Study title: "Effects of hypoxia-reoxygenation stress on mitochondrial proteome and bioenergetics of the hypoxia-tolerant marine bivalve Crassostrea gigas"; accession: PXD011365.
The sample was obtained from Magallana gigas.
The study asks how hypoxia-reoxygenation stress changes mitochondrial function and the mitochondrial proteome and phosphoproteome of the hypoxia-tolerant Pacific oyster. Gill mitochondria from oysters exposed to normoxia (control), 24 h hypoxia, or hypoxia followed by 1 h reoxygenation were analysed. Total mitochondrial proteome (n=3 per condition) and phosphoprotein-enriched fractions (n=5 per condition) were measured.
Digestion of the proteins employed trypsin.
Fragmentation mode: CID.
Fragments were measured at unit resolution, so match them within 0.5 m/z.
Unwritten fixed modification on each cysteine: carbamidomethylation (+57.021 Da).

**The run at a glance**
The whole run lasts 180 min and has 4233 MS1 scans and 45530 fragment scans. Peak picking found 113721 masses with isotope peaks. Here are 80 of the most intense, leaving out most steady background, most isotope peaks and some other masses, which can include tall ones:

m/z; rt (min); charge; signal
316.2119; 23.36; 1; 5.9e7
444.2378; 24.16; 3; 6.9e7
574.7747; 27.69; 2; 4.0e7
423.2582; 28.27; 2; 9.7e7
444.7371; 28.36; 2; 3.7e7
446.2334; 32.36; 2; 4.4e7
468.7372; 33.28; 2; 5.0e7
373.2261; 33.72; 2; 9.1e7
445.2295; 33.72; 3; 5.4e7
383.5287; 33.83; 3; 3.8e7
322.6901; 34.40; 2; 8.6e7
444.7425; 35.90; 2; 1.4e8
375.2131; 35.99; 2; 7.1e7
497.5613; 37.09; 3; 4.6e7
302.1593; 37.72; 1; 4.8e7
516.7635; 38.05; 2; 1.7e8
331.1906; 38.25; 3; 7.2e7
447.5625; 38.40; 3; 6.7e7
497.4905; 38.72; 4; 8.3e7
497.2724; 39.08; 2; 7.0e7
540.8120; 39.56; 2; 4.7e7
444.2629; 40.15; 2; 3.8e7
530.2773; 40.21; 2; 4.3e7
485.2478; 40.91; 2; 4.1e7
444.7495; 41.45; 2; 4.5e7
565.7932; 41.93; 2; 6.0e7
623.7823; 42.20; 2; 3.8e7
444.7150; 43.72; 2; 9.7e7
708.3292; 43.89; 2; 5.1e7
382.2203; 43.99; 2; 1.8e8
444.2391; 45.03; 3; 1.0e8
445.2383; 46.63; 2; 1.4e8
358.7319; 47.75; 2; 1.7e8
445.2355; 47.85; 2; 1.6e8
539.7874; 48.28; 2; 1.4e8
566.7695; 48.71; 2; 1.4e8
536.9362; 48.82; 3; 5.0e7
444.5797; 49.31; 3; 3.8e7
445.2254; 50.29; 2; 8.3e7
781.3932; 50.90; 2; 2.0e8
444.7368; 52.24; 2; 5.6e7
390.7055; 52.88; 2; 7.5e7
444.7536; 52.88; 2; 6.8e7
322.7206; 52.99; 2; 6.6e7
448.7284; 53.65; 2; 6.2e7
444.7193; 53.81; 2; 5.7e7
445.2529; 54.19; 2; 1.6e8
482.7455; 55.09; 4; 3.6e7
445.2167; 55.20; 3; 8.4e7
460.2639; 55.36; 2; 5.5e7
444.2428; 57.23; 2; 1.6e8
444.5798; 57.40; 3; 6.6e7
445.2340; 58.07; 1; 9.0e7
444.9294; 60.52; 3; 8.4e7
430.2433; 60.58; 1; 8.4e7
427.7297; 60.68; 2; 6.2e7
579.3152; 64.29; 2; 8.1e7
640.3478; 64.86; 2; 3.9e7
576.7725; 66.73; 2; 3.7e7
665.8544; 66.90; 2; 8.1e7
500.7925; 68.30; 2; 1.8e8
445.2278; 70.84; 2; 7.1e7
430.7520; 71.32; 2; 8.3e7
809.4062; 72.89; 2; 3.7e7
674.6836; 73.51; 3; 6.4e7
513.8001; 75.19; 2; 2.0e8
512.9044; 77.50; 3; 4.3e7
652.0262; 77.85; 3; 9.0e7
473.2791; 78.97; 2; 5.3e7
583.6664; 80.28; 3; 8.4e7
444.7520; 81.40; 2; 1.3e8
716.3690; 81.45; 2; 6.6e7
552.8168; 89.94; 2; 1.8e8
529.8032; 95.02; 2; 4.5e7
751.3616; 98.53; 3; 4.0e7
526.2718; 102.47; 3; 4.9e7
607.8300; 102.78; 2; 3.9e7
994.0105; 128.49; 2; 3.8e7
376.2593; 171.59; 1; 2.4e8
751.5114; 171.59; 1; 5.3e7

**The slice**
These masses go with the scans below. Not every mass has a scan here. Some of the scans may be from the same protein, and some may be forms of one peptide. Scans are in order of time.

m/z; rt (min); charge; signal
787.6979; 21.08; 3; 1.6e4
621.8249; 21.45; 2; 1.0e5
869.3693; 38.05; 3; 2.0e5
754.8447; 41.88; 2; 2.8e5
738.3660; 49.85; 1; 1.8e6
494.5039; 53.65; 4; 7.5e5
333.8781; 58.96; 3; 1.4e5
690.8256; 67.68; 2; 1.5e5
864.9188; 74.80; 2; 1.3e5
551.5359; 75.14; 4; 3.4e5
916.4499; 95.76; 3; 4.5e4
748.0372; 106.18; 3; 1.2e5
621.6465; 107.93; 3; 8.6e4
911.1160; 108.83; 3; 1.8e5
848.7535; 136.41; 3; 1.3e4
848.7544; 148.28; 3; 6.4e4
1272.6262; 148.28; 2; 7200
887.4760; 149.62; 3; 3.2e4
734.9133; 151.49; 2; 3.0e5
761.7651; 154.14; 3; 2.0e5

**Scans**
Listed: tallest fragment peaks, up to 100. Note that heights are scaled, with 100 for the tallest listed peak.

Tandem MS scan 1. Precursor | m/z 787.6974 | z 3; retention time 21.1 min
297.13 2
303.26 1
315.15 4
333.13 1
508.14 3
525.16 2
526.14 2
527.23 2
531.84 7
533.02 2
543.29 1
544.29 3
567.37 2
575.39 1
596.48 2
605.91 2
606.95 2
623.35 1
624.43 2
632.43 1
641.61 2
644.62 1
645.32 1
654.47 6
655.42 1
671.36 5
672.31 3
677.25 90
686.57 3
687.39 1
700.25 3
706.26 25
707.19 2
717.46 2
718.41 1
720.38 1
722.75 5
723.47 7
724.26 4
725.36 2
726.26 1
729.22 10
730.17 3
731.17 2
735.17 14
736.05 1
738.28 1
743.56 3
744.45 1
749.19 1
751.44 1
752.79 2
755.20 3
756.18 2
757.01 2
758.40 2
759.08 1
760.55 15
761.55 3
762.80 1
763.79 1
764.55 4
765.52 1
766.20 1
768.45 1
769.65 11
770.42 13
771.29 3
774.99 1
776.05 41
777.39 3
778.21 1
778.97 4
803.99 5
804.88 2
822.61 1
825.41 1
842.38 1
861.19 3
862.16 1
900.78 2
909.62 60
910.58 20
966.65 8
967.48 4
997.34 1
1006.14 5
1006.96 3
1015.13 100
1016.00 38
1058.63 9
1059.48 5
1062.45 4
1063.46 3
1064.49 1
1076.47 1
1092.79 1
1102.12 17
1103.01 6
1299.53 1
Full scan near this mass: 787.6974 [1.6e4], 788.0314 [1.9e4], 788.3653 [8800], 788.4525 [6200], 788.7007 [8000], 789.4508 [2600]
Identified fragments: b4-18 at 315.15; y10(2+) at 531.84; b6 at 544.29; y13(2+) at 654.47; y20(3+) at 677.25; y21(3+) at 706.26; y22-18(3+) at 729.22; y22(3+) at 735.17; b8 at 755.20; y15(2+) at 760.55; y16(2+) at 803.99; y18(2+) at 909.62; y19(2+) at 966.65; y20(2+) at 1015.13; y21(2+) at 1058.63; y10 at 1062.45; y22(2+) at 1102.12
Interpretation: SASSPNPNSPDSSAPSSSEKVNSK - 99%
Source protein: Stress-induced-phosphoprotein 1 (CGI_10011125, K1PBB1, Magallana gigas)

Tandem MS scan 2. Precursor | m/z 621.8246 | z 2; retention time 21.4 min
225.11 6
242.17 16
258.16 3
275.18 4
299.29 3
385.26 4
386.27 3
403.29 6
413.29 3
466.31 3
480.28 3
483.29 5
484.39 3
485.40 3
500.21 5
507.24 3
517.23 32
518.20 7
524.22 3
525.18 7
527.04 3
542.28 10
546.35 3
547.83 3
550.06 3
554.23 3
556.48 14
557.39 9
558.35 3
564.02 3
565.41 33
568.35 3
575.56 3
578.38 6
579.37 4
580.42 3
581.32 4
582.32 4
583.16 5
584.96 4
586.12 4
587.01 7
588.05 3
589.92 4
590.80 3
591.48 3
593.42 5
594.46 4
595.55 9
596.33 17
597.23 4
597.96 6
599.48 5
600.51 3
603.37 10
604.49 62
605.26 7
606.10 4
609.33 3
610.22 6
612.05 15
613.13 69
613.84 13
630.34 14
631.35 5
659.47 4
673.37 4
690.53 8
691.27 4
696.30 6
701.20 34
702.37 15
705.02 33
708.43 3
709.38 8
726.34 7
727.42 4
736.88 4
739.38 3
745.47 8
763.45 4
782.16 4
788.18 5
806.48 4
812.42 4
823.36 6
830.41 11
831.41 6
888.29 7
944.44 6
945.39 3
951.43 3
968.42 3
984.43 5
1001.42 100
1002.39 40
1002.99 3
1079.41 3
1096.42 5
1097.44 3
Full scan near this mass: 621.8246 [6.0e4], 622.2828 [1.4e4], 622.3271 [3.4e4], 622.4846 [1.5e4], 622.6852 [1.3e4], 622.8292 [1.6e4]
Identified fragments: b2-17 at 225.11; b2 at 242.17; y2-17 at 258.16; y2 at 275.18; b3 at 299.29; y3 at 403.29; b4 at 413.29; y4 at 517.23; y4+i at 518.20; b5-18 at 524.22; b5-17 at 525.18; b5 at 542.28; y10-18(2+) at 556.48; y10(2+) at 565.41; b6-17 at 596.33; b6-17+i at 597.23; y5 at 630.34; y5+i at 631.35; y6 at 701.20; y6+i at 702.37; b7-18 at 708.43; b7-17 at 709.38; b7 at 726.34; b8-17 at 823.36; y7 at 830.41; y7+i at 831.41; y8 at 944.44; y8+i at 945.39; b9-17 at 951.43; b9 at 968.42; y9 at 1001.42; y9+i at 1002.39; b10 at 1096.42; b10+i at 1097.44
Interpretation: IQGNEALNQQK - 99%
Source protein: Stress-induced-phosphoprotein 1 (CGI_10011125, K1PBB1, Magallana gigas)

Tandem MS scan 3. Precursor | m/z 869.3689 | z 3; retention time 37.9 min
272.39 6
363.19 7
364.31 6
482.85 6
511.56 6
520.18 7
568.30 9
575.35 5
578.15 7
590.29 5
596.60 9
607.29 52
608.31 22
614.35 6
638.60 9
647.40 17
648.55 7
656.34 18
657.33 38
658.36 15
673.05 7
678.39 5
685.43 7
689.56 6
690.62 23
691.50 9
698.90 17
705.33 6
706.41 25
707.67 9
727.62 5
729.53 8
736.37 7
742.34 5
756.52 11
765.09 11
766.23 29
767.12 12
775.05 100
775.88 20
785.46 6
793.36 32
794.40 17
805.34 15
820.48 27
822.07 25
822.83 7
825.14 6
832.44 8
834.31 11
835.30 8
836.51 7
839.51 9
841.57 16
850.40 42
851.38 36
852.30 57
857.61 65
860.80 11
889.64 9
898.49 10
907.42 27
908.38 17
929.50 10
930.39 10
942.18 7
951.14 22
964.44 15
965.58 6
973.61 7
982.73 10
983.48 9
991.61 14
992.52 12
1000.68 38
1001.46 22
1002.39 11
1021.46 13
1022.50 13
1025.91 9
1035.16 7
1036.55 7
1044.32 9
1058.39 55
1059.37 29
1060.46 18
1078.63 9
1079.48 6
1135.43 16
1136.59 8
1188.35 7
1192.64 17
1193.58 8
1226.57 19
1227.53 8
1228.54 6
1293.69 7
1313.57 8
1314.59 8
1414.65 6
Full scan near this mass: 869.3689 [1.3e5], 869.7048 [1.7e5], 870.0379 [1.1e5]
Identified fragments: y11(2+) at 482.85; y5 at 520.18; y14(2+) at 568.30; b9(2+) at 578.15; y6-17 at 590.29; y6 at 607.29; y6+i at 608.31; y16(2+) at 647.40; b11(2+) or a5 at 657.33; b5 at 685.43; y7 at 706.41; b13(2+) at 736.37; b14(2+) at 765.09; y19(2+) at 775.05; y8 at 793.36; y8+i at 794.40; b16(2+) at 822.07; y9-18 at 832.44; y20(2+) at 839.51; b17-18(2+) at 841.57; y9 at 850.40; b19-18(2+) at 898.49; y10 at 907.42; y10+i at 908.38; b7 at 929.50; b20(2+) at 951.14; y11 at 964.44; y11+i at 965.58; b21-18(2+) at 991.61; b21(2+) at 1000.68; y12 at 1021.46; b8 at 1058.39; b8+i at 1059.37; b23-18(2+) or y13 at 1078.63; y14 or b24-18(2+) at 1135.43; y15 at 1192.64; y15+i at 1193.58; b10 at 1226.57; b10+i at 1227.53; y16 at 1293.69; b11 at 1313.57; b11+i at 1314.59; b12 at 1414.65
Interpretation: YSDRYDEEPASTGGGGGGGSVSSNSGR - 99%
Source protein: ENTH domain-containing protein (A0A8W8IWY0, Magallana gigas)

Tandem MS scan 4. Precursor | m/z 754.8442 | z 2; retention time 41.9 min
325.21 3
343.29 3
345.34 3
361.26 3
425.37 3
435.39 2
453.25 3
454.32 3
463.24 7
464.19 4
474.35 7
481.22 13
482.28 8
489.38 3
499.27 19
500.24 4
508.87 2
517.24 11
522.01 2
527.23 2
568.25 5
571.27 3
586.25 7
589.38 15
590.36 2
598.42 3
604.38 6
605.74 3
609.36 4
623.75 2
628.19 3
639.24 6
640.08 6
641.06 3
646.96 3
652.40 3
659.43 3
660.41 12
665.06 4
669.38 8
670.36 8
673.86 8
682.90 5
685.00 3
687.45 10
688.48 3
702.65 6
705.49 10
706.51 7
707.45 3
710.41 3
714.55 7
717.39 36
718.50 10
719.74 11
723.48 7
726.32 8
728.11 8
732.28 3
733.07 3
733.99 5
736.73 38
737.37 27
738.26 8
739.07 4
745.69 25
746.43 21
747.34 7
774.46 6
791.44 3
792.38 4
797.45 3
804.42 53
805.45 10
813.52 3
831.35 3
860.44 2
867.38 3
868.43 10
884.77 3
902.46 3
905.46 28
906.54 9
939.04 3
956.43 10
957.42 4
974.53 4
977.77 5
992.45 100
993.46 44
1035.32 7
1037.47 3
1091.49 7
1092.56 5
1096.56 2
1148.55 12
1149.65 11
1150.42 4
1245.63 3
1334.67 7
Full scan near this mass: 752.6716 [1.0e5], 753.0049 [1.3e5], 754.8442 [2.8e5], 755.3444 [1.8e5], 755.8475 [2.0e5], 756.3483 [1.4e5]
Identified fragments: b4 at 361.26; y4 at 474.35; b6-18 at 499.27; b6 at 517.24; y5-18 at 571.27; b7-18 at 586.25; y5 at 589.38; y5+i at 590.36; b7 at 604.38; y6 at 660.41; b8-18 at 687.45; b8-18+i at 688.48; y7 at 717.39; y7+i at 718.50; parent-18(2+) at 745.69; b9-18 at 774.46; b9 at 792.38; y8 at 804.42; y8+i at 805.45; b10-18 at 831.35; b11-18 at 902.46; y9 at 905.46; y9+i at 906.54; y10-18 at 974.53; y10 at 992.45; y10+i at 993.46; y11 at 1091.49; y11+i at 1092.56; y12 at 1148.55; y12+i at 1149.65; b14-18 at 1245.63; b15 at 1334.67
Interpretation: GSSEGVSTSGADDLAR - 99%
Source protein: receptor protein-tyrosine kinase (EGFR, A0A059PB47, Magallana gigas)

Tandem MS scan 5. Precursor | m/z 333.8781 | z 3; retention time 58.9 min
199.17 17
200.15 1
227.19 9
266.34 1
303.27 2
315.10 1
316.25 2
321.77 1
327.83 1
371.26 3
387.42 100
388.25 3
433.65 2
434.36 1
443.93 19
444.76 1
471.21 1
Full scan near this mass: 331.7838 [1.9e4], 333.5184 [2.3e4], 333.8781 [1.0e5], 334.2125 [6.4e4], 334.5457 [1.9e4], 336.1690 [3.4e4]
Identified fragments: a2 at 199.17; b2 at 227.19; y6(2+) at 387.42; y7(2+) at 443.93
Interpretation: LILEIDKR - 80%
Source protein: Stress-induced-phosphoprotein 1 (CGI_10011125, K1PBB1, Magallana gigas), if the peptide is right

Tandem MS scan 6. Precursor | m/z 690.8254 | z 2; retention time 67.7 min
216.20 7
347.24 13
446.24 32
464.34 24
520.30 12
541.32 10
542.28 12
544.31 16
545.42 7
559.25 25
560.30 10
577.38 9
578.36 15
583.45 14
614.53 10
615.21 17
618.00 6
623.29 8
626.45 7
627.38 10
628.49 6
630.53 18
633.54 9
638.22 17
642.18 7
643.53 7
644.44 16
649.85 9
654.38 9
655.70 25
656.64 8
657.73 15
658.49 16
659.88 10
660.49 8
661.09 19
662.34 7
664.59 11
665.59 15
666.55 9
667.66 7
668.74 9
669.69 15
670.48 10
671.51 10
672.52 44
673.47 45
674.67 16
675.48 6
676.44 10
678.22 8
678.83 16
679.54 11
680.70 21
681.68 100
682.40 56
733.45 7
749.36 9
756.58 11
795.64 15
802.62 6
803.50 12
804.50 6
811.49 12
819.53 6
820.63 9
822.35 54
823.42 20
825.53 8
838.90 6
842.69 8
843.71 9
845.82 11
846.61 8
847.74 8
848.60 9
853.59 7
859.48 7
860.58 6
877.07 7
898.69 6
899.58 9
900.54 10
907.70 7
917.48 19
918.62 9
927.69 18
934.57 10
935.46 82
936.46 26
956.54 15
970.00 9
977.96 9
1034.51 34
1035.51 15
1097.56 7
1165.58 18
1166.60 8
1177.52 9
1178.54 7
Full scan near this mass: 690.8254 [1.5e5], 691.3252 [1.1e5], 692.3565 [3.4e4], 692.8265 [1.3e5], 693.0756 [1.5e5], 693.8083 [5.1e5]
Identified fragments: b2 at 216.20; b3 or y6(2+) at 347.24; b4 at 446.24; y4 at 464.34; b5-18 at 541.32; b5-17 at 542.28; b5 at 559.25; y5 at 578.36; y10(2+) at 583.45; parent-18(2+) at 681.68; b7 at 803.50; y7 at 822.35; y7+i at 823.42; b8 or y8-18 at 917.48; y8 at 935.46; y8+i at 936.46; y9 at 1034.51; y9+i at 1035.51; y10 at 1165.58; y10+i at 1166.60; b10 at 1177.52; b10+i at 1178.54
Interpretation: NTMVLEDNPYGK - 99%
Source protein: a variant or close relative of receptor protein-tyrosine kinase (EGFR, A0A059PB47, Magallana gigas)

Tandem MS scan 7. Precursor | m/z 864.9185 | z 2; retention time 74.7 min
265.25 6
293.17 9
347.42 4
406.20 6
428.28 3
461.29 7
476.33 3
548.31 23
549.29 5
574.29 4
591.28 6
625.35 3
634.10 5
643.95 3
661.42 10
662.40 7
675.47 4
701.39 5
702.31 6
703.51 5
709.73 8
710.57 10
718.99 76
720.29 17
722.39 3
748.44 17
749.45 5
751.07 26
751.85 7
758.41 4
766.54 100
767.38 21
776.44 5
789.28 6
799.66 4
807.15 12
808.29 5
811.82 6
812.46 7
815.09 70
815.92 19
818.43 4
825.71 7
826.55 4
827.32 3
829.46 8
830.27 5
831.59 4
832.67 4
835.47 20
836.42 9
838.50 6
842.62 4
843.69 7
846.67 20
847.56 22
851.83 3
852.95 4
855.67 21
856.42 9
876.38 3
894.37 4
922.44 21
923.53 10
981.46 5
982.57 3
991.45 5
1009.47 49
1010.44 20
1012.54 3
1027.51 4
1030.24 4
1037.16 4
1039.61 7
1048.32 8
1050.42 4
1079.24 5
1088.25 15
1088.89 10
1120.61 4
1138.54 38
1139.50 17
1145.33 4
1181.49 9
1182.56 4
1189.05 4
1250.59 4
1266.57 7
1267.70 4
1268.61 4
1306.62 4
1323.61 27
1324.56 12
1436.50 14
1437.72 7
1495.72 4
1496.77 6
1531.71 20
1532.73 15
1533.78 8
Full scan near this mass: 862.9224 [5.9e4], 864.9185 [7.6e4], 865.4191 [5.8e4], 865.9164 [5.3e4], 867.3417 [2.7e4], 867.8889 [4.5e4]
Identified fragments: b2 at 293.17; b3 at 406.20; y4 at 461.29; y5 at 548.31; y5+i at 549.29; b5-17 at 574.29; b5 at 591.28; y6 at 661.42; b6-18 at 702.31; y14(2+) at 718.99; b6 at 720.29; y7 at 748.44; y7+i at 749.45; b7-18 at 789.28; y8-17 at 818.43; y8 at 835.47; y8+i at 836.42; parent-18(2+) at 855.67; b8-18 at 876.38; b8 at 894.37; y9 at 922.44; y9+i at 923.53; b9 at 981.46; b9+i at 982.57; y10-18 at 991.45; y10 at 1009.47; y10+i at 1010.44; b10-18 at 1050.42; y11-18 at 1120.61; y11 at 1138.54; y11+i at 1139.50; b11 at 1181.49; b11+i at 1182.56; b12-18 at 1250.59; y12 at 1266.57; y12+i at 1267.70; y13-17 at 1306.62; y13 at 1323.61; y13+i at 1324.56; b14 at 1495.72
Interpretation: YELGQESSSSLSNLSK - 99%
Source protein: NADH dehydrogenase [ubiquinone] 1 alpha subcomplex subunit 2 (A0A8W8LC85, Magallana gigas)

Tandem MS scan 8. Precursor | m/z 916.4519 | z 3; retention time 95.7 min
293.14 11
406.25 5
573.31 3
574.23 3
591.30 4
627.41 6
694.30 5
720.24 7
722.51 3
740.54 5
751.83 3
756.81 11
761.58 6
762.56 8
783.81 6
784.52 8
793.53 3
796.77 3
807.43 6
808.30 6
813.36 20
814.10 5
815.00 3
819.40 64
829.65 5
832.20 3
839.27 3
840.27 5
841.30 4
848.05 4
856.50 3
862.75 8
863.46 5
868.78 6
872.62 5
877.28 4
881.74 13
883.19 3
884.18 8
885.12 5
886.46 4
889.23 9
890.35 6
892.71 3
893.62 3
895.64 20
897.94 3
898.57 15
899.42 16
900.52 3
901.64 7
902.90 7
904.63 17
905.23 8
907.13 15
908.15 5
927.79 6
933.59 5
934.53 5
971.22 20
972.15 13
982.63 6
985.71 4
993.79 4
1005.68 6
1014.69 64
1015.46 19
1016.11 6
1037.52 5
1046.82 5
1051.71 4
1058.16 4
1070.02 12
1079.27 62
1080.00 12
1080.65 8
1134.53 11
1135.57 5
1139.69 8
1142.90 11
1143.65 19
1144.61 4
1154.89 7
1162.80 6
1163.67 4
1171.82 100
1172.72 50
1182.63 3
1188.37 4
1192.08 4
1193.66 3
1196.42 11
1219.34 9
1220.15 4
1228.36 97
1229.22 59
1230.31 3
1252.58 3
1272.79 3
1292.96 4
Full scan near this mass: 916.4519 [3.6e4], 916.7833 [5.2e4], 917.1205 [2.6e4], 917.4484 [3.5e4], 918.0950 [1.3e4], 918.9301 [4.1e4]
Compared with scan 7, the neutral mass is about 1018.51 Da heavier. Shared peaks include that scan's b2, b3, b5 and b6. Shifted by that mass, divided by the ion's charge: scan 7's y14(2+) to 1228.36 (y23(2+) here).
Identified fragments: b2 at 293.14; b3 at 406.25; b5-18 at 573.31; b5 at 591.30; y6 at 694.30; b6 at 720.24; y7 at 793.53; b7 at 807.43; y23(3+) at 819.40; b17-18(2+) or y8-18 at 904.63; y18(2+) at 971.22; y19(2+) at 1014.69; y9 at 1037.52; y20-18(2+) at 1070.02; y20(2+) at 1079.27; y21-17(2+) or y21-18(2+) at 1134.53; y22(2+) at 1171.82; y23-18(2+) at 1219.34; y23(2+) at 1228.36; y11 at 1252.58
Interpretation: YELGQESSSSLSNLSKDEVM[+15.9949]TVVTK - 99%
Source protein: NADH dehydrogenase [ubiquinone] 1 alpha subcomplex subunit 2 (A0A8W8LC85, Magallana gigas)

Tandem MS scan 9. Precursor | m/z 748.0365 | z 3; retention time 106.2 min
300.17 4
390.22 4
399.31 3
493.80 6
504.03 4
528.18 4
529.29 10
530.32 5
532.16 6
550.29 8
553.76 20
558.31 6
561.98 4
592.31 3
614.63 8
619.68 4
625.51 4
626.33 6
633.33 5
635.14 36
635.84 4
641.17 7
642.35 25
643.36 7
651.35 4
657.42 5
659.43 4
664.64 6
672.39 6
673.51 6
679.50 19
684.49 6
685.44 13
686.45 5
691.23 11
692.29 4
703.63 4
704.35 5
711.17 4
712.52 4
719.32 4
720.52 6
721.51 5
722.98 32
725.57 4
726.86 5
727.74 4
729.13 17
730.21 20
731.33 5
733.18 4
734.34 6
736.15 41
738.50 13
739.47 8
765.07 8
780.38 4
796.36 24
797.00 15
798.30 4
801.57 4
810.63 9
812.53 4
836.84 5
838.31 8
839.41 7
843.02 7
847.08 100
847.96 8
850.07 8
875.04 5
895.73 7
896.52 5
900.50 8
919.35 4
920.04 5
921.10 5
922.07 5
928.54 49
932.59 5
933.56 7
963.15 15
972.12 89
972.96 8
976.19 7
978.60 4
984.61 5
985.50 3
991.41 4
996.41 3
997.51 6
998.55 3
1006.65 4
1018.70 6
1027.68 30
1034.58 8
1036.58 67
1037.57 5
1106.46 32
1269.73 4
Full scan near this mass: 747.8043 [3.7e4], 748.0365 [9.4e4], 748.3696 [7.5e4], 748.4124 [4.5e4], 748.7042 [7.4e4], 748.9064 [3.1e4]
Identified fragments: b3 at 300.17; y5 at 558.31; y11(2+) at 614.63; b6-18 at 633.33; b6 at 651.35; y12(2+) at 672.39; y13(2+) at 722.98; y19(3+) at 729.13; b7-18 at 780.38; y14(2+) at 796.36; b7 at 798.30; y7 at 801.57; y15(2+) at 847.08; y16(2+) at 928.54; y17-18(2+) at 963.15; y17(2+) at 972.12; y18-18(2+) at 1027.68; b19(2+) at 1034.58; y18(2+) at 1036.58
Interpretation: GLESYTFTDELGKDQGLNVR - 99%
Source protein: ENTH domain-containing protein (A0A8W8IWY0, Magallana gigas)

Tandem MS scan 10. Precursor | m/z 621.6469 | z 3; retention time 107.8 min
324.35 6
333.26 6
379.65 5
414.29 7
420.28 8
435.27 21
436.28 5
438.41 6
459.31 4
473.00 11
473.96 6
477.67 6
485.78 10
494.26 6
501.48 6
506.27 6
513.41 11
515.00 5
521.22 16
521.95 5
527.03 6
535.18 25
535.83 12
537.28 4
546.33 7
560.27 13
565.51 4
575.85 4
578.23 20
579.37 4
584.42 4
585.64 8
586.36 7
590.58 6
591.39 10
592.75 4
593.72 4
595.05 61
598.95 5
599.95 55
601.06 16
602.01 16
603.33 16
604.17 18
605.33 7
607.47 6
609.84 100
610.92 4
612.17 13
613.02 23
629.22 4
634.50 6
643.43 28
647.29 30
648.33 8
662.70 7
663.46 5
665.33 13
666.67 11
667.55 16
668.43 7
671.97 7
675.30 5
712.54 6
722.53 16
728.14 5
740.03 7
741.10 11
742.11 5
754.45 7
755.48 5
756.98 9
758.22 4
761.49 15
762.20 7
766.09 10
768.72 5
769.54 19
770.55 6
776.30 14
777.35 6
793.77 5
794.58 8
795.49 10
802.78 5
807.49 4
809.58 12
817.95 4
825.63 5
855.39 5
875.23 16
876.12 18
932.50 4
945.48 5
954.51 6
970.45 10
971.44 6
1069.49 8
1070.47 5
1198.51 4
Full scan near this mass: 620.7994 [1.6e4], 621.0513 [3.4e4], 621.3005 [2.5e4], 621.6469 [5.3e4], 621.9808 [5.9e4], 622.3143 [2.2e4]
Identified fragments: y4 at 420.28; b8(2+) at 485.78; y5 at 521.22; b9(2+) at 535.18; y6-18 at 560.27; y6 at 578.23; y6+i at 579.37; b10(2+) at 599.95; y12(2+) at 612.17; b11(2+) at 643.43; y7-18 at 647.29; y7 at 665.33; b13(2+) at 722.53; b6 at 754.45; b14-18(2+) at 756.98; b14(2+) at 766.09; y15-18(2+) at 809.58; b7 at 855.39; y16(2+) at 875.23; b8 at 970.45; b8+i at 971.44; b9 at 1069.49; b9+i at 1070.47; b10 at 1198.51
Interpretation: NLYHLLTDVESGTSTGR - 99%
Source protein: ATP-binding cassette sub-family B member 6 (A0A8W8M8S6, Magallana gigas)

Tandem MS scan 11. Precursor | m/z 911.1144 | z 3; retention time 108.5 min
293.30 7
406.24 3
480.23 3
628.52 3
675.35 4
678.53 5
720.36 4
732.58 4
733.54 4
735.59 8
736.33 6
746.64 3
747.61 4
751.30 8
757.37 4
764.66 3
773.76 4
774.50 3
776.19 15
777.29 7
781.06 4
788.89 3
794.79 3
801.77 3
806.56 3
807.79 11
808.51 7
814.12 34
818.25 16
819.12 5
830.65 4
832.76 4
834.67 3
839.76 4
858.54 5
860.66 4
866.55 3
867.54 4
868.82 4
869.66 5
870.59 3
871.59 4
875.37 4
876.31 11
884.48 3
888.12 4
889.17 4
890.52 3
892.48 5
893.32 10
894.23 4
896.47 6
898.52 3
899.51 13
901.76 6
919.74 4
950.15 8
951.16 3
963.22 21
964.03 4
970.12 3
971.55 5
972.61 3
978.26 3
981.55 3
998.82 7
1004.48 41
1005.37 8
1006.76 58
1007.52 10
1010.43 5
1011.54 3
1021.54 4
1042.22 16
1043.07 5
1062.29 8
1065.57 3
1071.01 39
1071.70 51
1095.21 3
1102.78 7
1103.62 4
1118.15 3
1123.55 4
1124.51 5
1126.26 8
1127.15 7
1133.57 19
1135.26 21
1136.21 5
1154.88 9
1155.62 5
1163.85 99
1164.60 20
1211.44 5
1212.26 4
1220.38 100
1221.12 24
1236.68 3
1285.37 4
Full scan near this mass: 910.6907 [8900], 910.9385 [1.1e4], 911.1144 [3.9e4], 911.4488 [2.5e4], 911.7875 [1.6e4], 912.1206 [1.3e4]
Against scan 8, the neutral mass is about 16.01 Da lighter. Shared peaks include that scan's b3 and b6. Shifted by that mass, divided by the ion's charge: that scan's y6 to 678.53, y9 to 1021.54, y11 to 1236.68, y18(2+) to 963.22, y19(2+) to 1006.76.
Identified fragments: b3 at 406.24; y6 at 678.53; b6 at 720.36; y14(2+) or y22(3+) at 776.19; y23(3+) at 814.12; y16(2+) or b8-18 at 876.31; y18(2+) at 963.22; b9 at 981.55; y9-17 at 1004.48; y9-17+i at 1005.37; y19(2+) at 1006.76; y9 at 1021.54; y20-18(2+) at 1062.29; y20(2+) at 1071.01; y21(2+) at 1135.26; y22-18(2+) or y22-17(2+) at 1154.88; y22(2+) at 1163.85; b11-17 at 1164.60; y23(2+) at 1220.38; y11 at 1236.68
Interpretation: YELGQESSSSLSNLSKDEVMTVVTK - 99%
Source protein: NADH dehydrogenase [ubiquinone] 1 alpha subcomplex subunit 2 (A0A8W8LC85, Magallana gigas)

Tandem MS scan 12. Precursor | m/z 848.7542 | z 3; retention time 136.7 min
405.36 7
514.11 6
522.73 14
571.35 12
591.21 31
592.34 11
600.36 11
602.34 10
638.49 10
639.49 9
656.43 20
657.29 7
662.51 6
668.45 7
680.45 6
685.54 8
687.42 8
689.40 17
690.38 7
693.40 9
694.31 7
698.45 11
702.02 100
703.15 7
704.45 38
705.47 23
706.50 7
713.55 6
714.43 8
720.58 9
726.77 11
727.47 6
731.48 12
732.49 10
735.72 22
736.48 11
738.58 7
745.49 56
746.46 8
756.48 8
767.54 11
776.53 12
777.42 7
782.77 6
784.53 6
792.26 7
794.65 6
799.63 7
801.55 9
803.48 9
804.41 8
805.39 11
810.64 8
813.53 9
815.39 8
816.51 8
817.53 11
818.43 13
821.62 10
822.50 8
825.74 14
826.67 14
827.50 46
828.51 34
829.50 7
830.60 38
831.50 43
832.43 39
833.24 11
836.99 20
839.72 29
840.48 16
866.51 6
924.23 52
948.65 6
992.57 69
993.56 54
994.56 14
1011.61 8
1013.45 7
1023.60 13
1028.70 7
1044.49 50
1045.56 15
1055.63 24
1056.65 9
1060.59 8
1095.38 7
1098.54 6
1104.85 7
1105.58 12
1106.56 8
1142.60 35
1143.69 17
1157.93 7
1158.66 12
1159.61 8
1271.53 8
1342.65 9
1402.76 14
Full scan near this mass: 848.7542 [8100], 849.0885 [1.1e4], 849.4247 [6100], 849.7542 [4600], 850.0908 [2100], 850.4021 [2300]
Identified fragments: y10(2+) at 522.73; y6 at 602.34; b7-18 at 680.45; y7 at 689.40; y7+i at 690.38; b7 at 698.45; y13(2+) at 702.02; y14(2+) at 745.49; b15(2+) at 799.63; a8 at 817.53; y8 at 818.43; b8-18 at 827.50; y17(2+) at 924.23; y19(2+) at 1023.60; y10 at 1044.49; y10+i at 1045.56; b10 at 1055.63; b10+i at 1056.65; b11 at 1142.60; b11+i at 1143.69; y11 at 1158.66; y11+i at 1159.61; y13 at 1402.76
Interpretation: GLSLQQAFPLSPFNPEESGANANR - 90%
Source protein: Phospholipase A2 (A0A8W8IXF0, Magallana gigas)

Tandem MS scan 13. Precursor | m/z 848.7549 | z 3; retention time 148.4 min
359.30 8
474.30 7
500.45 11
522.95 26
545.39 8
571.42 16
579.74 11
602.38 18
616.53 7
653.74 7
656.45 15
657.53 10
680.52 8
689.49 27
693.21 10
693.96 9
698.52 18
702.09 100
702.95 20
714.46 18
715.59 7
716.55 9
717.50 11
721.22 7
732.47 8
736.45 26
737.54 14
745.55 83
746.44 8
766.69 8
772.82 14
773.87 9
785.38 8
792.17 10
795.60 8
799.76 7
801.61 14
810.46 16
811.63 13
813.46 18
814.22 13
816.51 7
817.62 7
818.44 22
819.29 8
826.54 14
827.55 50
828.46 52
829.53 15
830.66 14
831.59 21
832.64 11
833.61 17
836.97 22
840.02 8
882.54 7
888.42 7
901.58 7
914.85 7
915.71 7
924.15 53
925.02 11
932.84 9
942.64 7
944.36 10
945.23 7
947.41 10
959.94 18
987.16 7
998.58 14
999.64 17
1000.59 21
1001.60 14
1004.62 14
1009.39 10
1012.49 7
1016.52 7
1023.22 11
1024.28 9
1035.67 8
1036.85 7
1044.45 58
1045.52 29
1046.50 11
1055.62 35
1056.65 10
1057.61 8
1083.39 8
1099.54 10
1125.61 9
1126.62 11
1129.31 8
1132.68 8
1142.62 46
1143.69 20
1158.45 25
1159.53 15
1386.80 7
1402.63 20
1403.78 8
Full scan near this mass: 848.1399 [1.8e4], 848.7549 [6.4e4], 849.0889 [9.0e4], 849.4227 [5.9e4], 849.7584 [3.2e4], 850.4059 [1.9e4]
The same precursor as scan 12, but 12 min later. Shared peaks include that scan's y8, y10, y10(2+), y11, y13, y13(2+), y14(2+) and y17(2+).
Identified fragments: y4 at 474.30; y10(2+) at 522.95; y5 at 545.39; y11(2+) at 579.74; y6 at 602.38; y7 at 689.49; b7 at 698.52; y13(2+) at 702.09; y14(2+) at 745.55; y8 at 818.44; y8+i at 819.29; b8-18 at 827.55; b8-17 at 828.46; b8-17+i at 829.53; y17(2+) at 924.15; b9 at 942.64; y9 at 947.41; y18(2+) at 959.94; b19(2+) at 1000.59; y10 at 1044.45; y10+i at 1045.52; b10 at 1055.62; b10+i at 1056.65; b11-17 at 1125.61; b11 at 1142.62; b11+i at 1143.69; y11 at 1158.45; y11+i at 1159.53; b13 at 1386.80; y13 at 1402.63; y13+i at 1403.78
Interpretation: GLSLQQAFPLSPFNPEESGANANR - 99%
Source protein: Phospholipase A2 (A0A8W8IXF0, Magallana gigas)

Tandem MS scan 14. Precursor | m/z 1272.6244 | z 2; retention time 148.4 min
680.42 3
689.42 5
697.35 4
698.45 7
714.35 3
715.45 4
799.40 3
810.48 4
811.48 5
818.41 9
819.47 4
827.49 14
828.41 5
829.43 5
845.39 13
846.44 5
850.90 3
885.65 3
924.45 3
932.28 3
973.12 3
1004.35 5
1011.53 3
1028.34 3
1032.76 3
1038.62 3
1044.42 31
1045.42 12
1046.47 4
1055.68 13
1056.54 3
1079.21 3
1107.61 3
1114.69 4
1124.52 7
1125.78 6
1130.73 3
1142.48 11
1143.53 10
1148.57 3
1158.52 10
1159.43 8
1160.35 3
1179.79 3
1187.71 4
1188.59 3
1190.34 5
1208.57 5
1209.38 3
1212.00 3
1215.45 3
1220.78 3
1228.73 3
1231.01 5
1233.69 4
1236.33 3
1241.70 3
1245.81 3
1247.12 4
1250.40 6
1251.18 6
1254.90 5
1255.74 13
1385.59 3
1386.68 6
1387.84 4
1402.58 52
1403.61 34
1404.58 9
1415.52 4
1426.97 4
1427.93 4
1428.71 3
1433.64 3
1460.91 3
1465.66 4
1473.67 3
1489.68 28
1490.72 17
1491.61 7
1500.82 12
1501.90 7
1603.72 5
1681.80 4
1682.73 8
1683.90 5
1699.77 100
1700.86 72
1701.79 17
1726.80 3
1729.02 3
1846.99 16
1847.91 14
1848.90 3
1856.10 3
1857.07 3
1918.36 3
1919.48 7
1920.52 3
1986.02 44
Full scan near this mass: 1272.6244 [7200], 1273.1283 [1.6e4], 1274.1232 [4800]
Same neutral mass as scan 12, in a different charge state, but 12 min later. Recurring here: scan 12's b7, b10, b11, y7, y8, y10, y11 and y13.
Identified fragments: b7-18 at 680.42; y7 at 689.42; b7 at 698.45; y8 at 818.41; y8+i at 819.47; b8-18 at 827.49; b8 at 845.39; b8+i at 846.44; b10-17 at 1038.62; y10 at 1044.42; y10+i at 1045.42; b10 at 1055.68; b10+i at 1056.54; a11 at 1114.69; b11-18 at 1124.52; b11 at 1142.48; y11 at 1158.52; y11+i at 1159.43; y13-17 at 1385.59; b13 at 1386.68; b13+i at 1387.84; y13 at 1402.58; y13+i at 1403.61; y14 at 1489.68; y14+i at 1490.72; b14 at 1500.82; b14+i at 1501.90; y16-18 at 1681.80; y16 at 1699.77; y16+i at 1700.86; b16 at 1726.80; y17 at 1846.99; y17+i at 1847.91; b17 at 1856.10; b17+i at 1857.07
Interpretation: GLSLQQAFPLSPFNPEESGANANR - 90%
Source protein: Phospholipase A2 (A0A8W8IXF0, Magallana gigas)

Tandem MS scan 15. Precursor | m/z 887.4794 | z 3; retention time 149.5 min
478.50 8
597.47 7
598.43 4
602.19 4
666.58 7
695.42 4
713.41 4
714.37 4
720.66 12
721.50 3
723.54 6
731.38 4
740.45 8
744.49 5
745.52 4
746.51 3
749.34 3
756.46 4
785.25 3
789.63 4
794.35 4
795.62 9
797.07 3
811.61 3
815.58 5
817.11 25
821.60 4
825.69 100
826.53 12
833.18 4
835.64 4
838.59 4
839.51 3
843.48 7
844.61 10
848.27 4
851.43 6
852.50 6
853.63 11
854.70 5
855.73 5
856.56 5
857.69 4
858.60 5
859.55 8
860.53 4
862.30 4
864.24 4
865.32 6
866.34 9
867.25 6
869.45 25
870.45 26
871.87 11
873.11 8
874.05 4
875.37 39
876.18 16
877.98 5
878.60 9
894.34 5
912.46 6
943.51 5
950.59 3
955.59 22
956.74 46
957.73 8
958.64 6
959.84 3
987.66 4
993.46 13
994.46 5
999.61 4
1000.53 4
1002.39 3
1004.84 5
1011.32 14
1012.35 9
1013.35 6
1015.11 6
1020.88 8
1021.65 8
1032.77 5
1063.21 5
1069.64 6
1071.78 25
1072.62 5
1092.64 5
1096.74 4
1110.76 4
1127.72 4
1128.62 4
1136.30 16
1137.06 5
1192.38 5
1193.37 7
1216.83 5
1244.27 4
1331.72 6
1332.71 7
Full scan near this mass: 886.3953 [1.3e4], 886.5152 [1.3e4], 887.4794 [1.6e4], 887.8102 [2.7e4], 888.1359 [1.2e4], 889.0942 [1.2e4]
Identified fragments: y5 at 597.47; y12(2+) at 720.66; y6 at 744.49; b6 at 749.34; y20(3+) at 795.62; y14(2+) at 825.69; b14-18(2+) or y21(3+) at 844.61; b14(2+) at 853.63; y7 at 858.60; y15(2+) at 875.37; b7 at 912.46; y8 at 955.59; y16(2+) at 956.74; b8-18 at 993.46; b8-18+i at 994.46; b8 at 1011.32; b8+i at 1012.35; y17(2+) at 1020.88; y9 at 1069.64; y18(2+) at 1071.78; y19(2+) at 1136.30
Interpretation: EFIETEYVPIKQNNPNFPVLIR - 90%
Source protein: NADH dehydrogenase [ubiquinone] 1 alpha subcomplex subunit 2 (A0A8W8LC85, Magallana gigas)

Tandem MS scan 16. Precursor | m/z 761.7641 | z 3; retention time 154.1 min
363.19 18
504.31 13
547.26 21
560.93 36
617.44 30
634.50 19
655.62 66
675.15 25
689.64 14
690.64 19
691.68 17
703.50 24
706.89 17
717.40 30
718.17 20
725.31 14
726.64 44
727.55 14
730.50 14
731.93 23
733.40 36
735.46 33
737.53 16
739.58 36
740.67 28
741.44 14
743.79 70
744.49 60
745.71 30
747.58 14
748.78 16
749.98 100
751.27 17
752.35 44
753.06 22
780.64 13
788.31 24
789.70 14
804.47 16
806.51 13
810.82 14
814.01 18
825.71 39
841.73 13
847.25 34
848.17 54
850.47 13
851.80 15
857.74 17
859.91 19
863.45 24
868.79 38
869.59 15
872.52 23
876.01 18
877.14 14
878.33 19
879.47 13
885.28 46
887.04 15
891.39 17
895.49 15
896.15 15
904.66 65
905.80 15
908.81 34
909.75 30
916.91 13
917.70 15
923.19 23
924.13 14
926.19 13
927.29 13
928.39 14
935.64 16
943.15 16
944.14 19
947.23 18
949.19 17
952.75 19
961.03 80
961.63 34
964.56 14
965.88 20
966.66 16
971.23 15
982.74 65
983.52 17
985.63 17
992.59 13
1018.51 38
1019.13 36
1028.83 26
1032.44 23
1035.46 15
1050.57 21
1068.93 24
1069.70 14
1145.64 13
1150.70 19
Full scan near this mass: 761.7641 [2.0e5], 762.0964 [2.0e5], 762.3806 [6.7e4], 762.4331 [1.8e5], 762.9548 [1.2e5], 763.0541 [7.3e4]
Identified fragments: y3 at 363.19; y5 at 547.26; b10(2+) at 560.93; b11(2+) at 617.44; y6 at 634.50; b12(2+) at 675.15; y7 at 735.46; b13(2+) at 739.58; y8 at 806.51; b15(2+) at 825.71; y16(2+) at 857.74; b17(2+) at 904.66; y9 at 935.64; b18(2+) at 961.03; b19(2+) at 1018.51; y10 at 1050.57
Interpretation: TILKNPQIVLLDEATSALDTK - 99%
Source protein: ATP-binding cassette sub-family B member 6 (A0A8W8M8S6, Magallana gigas)

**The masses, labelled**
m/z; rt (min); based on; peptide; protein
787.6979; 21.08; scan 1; SASSPNPNSPDSSAPSSSEKVNSK; Stress-induced-phosphoprotein 1 (K1PBB1)
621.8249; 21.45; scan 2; IQGNEALNQQK; Stress-induced-phosphoprotein 1 (K1PBB1)
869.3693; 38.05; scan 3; YSDRYDEEPASTGGGGGGGSVSSNSGR; ENTH domain-containing protein (A0A8W8IWY0)
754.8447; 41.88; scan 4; GSSEGVSTSGADDLAR; EGFR
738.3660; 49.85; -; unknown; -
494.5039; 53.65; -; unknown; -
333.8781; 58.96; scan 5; LILEIDKR (uncertain); Stress-induced-phosphoprotein 1 (K1PBB1), if the peptide is right
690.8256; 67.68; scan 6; NTMVLEDNPYGK; a variant or close relative of EGFR
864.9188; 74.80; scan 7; YELGQESSSSLSNLSK; NADH dehydrogenase [ubiquinone] 1 alpha subcomplex subunit 2 (A0A8W8LC85)
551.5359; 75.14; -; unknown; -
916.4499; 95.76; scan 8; YELGQESSSSLSNLSKDEVM[+15.9949]TVVTK; NADH dehydrogenase [ubiquinone] 1 alpha subcomplex subunit 2 (A0A8W8LC85)
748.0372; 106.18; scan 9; GLESYTFTDELGKDQGLNVR; ENTH domain-containing protein (A0A8W8IWY0)
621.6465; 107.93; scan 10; NLYHLLTDVESGTSTGR; ATP-binding cassette sub-family B member 6 (A0A8W8M8S6)
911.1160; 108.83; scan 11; YELGQESSSSLSNLSKDEVMTVVTK; NADH dehydrogenase [ubiquinone] 1 alpha subcomplex subunit 2 (A0A8W8LC85)
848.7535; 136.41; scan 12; GLSLQQAFPLSPFNPEESGANANR; Phospholipase A2 (A0A8W8IXF0)
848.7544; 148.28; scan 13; GLSLQQAFPLSPFNPEESGANANR; Phospholipase A2 (A0A8W8IXF0)
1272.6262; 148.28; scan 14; GLSLQQAFPLSPFNPEESGANANR; Phospholipase A2 (A0A8W8IXF0)
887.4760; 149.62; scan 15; EFIETEYVPIKQNNPNFPVLIR; NADH dehydrogenase [ubiquinone] 1 alpha subcomplex subunit 2 (A0A8W8LC85)
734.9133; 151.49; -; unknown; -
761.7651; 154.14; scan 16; TILKNPQIVLLDEATSALDTK; ATP-binding cassette sub-family B member 6 (A0A8W8M8S6)

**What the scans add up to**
- Scans 1 and 2: 2 peptides of Stress-induced-phosphoprotein 1 (CGI_10011125, K1PBB1, Magallana gigas). These scans cover residues 14-24 and 225-248 of its 564 residues. Scan 5 may belong here too.
- Scans 3 and 9: 2 peptides of ENTH domain-containing protein (A0A8W8IWY0, Magallana gigas). These scans cover residues 107-126 and 170-196 of its 715 residues.
- Scans 4 and 6: 2 peptides of receptor protein-tyrosine kinase (EGFR, A0A059PB47, Magallana gigas) or of its close relatives.
- Scans 7, 8, 11 and 15: 3 peptides of NADH dehydrogenase [ubiquinone] 1 alpha subcomplex subunit 2 (A0A8W8LC85, Magallana gigas). These scans cover residues 34-55 and 68-92 of its 96 residues.
- Scans 10 and 16: 2 peptides of ATP-binding cassette sub-family B member 6 (A0A8W8M8S6, Magallana gigas). These scans cover residues 198-214 and 766-786 of its 879 residues.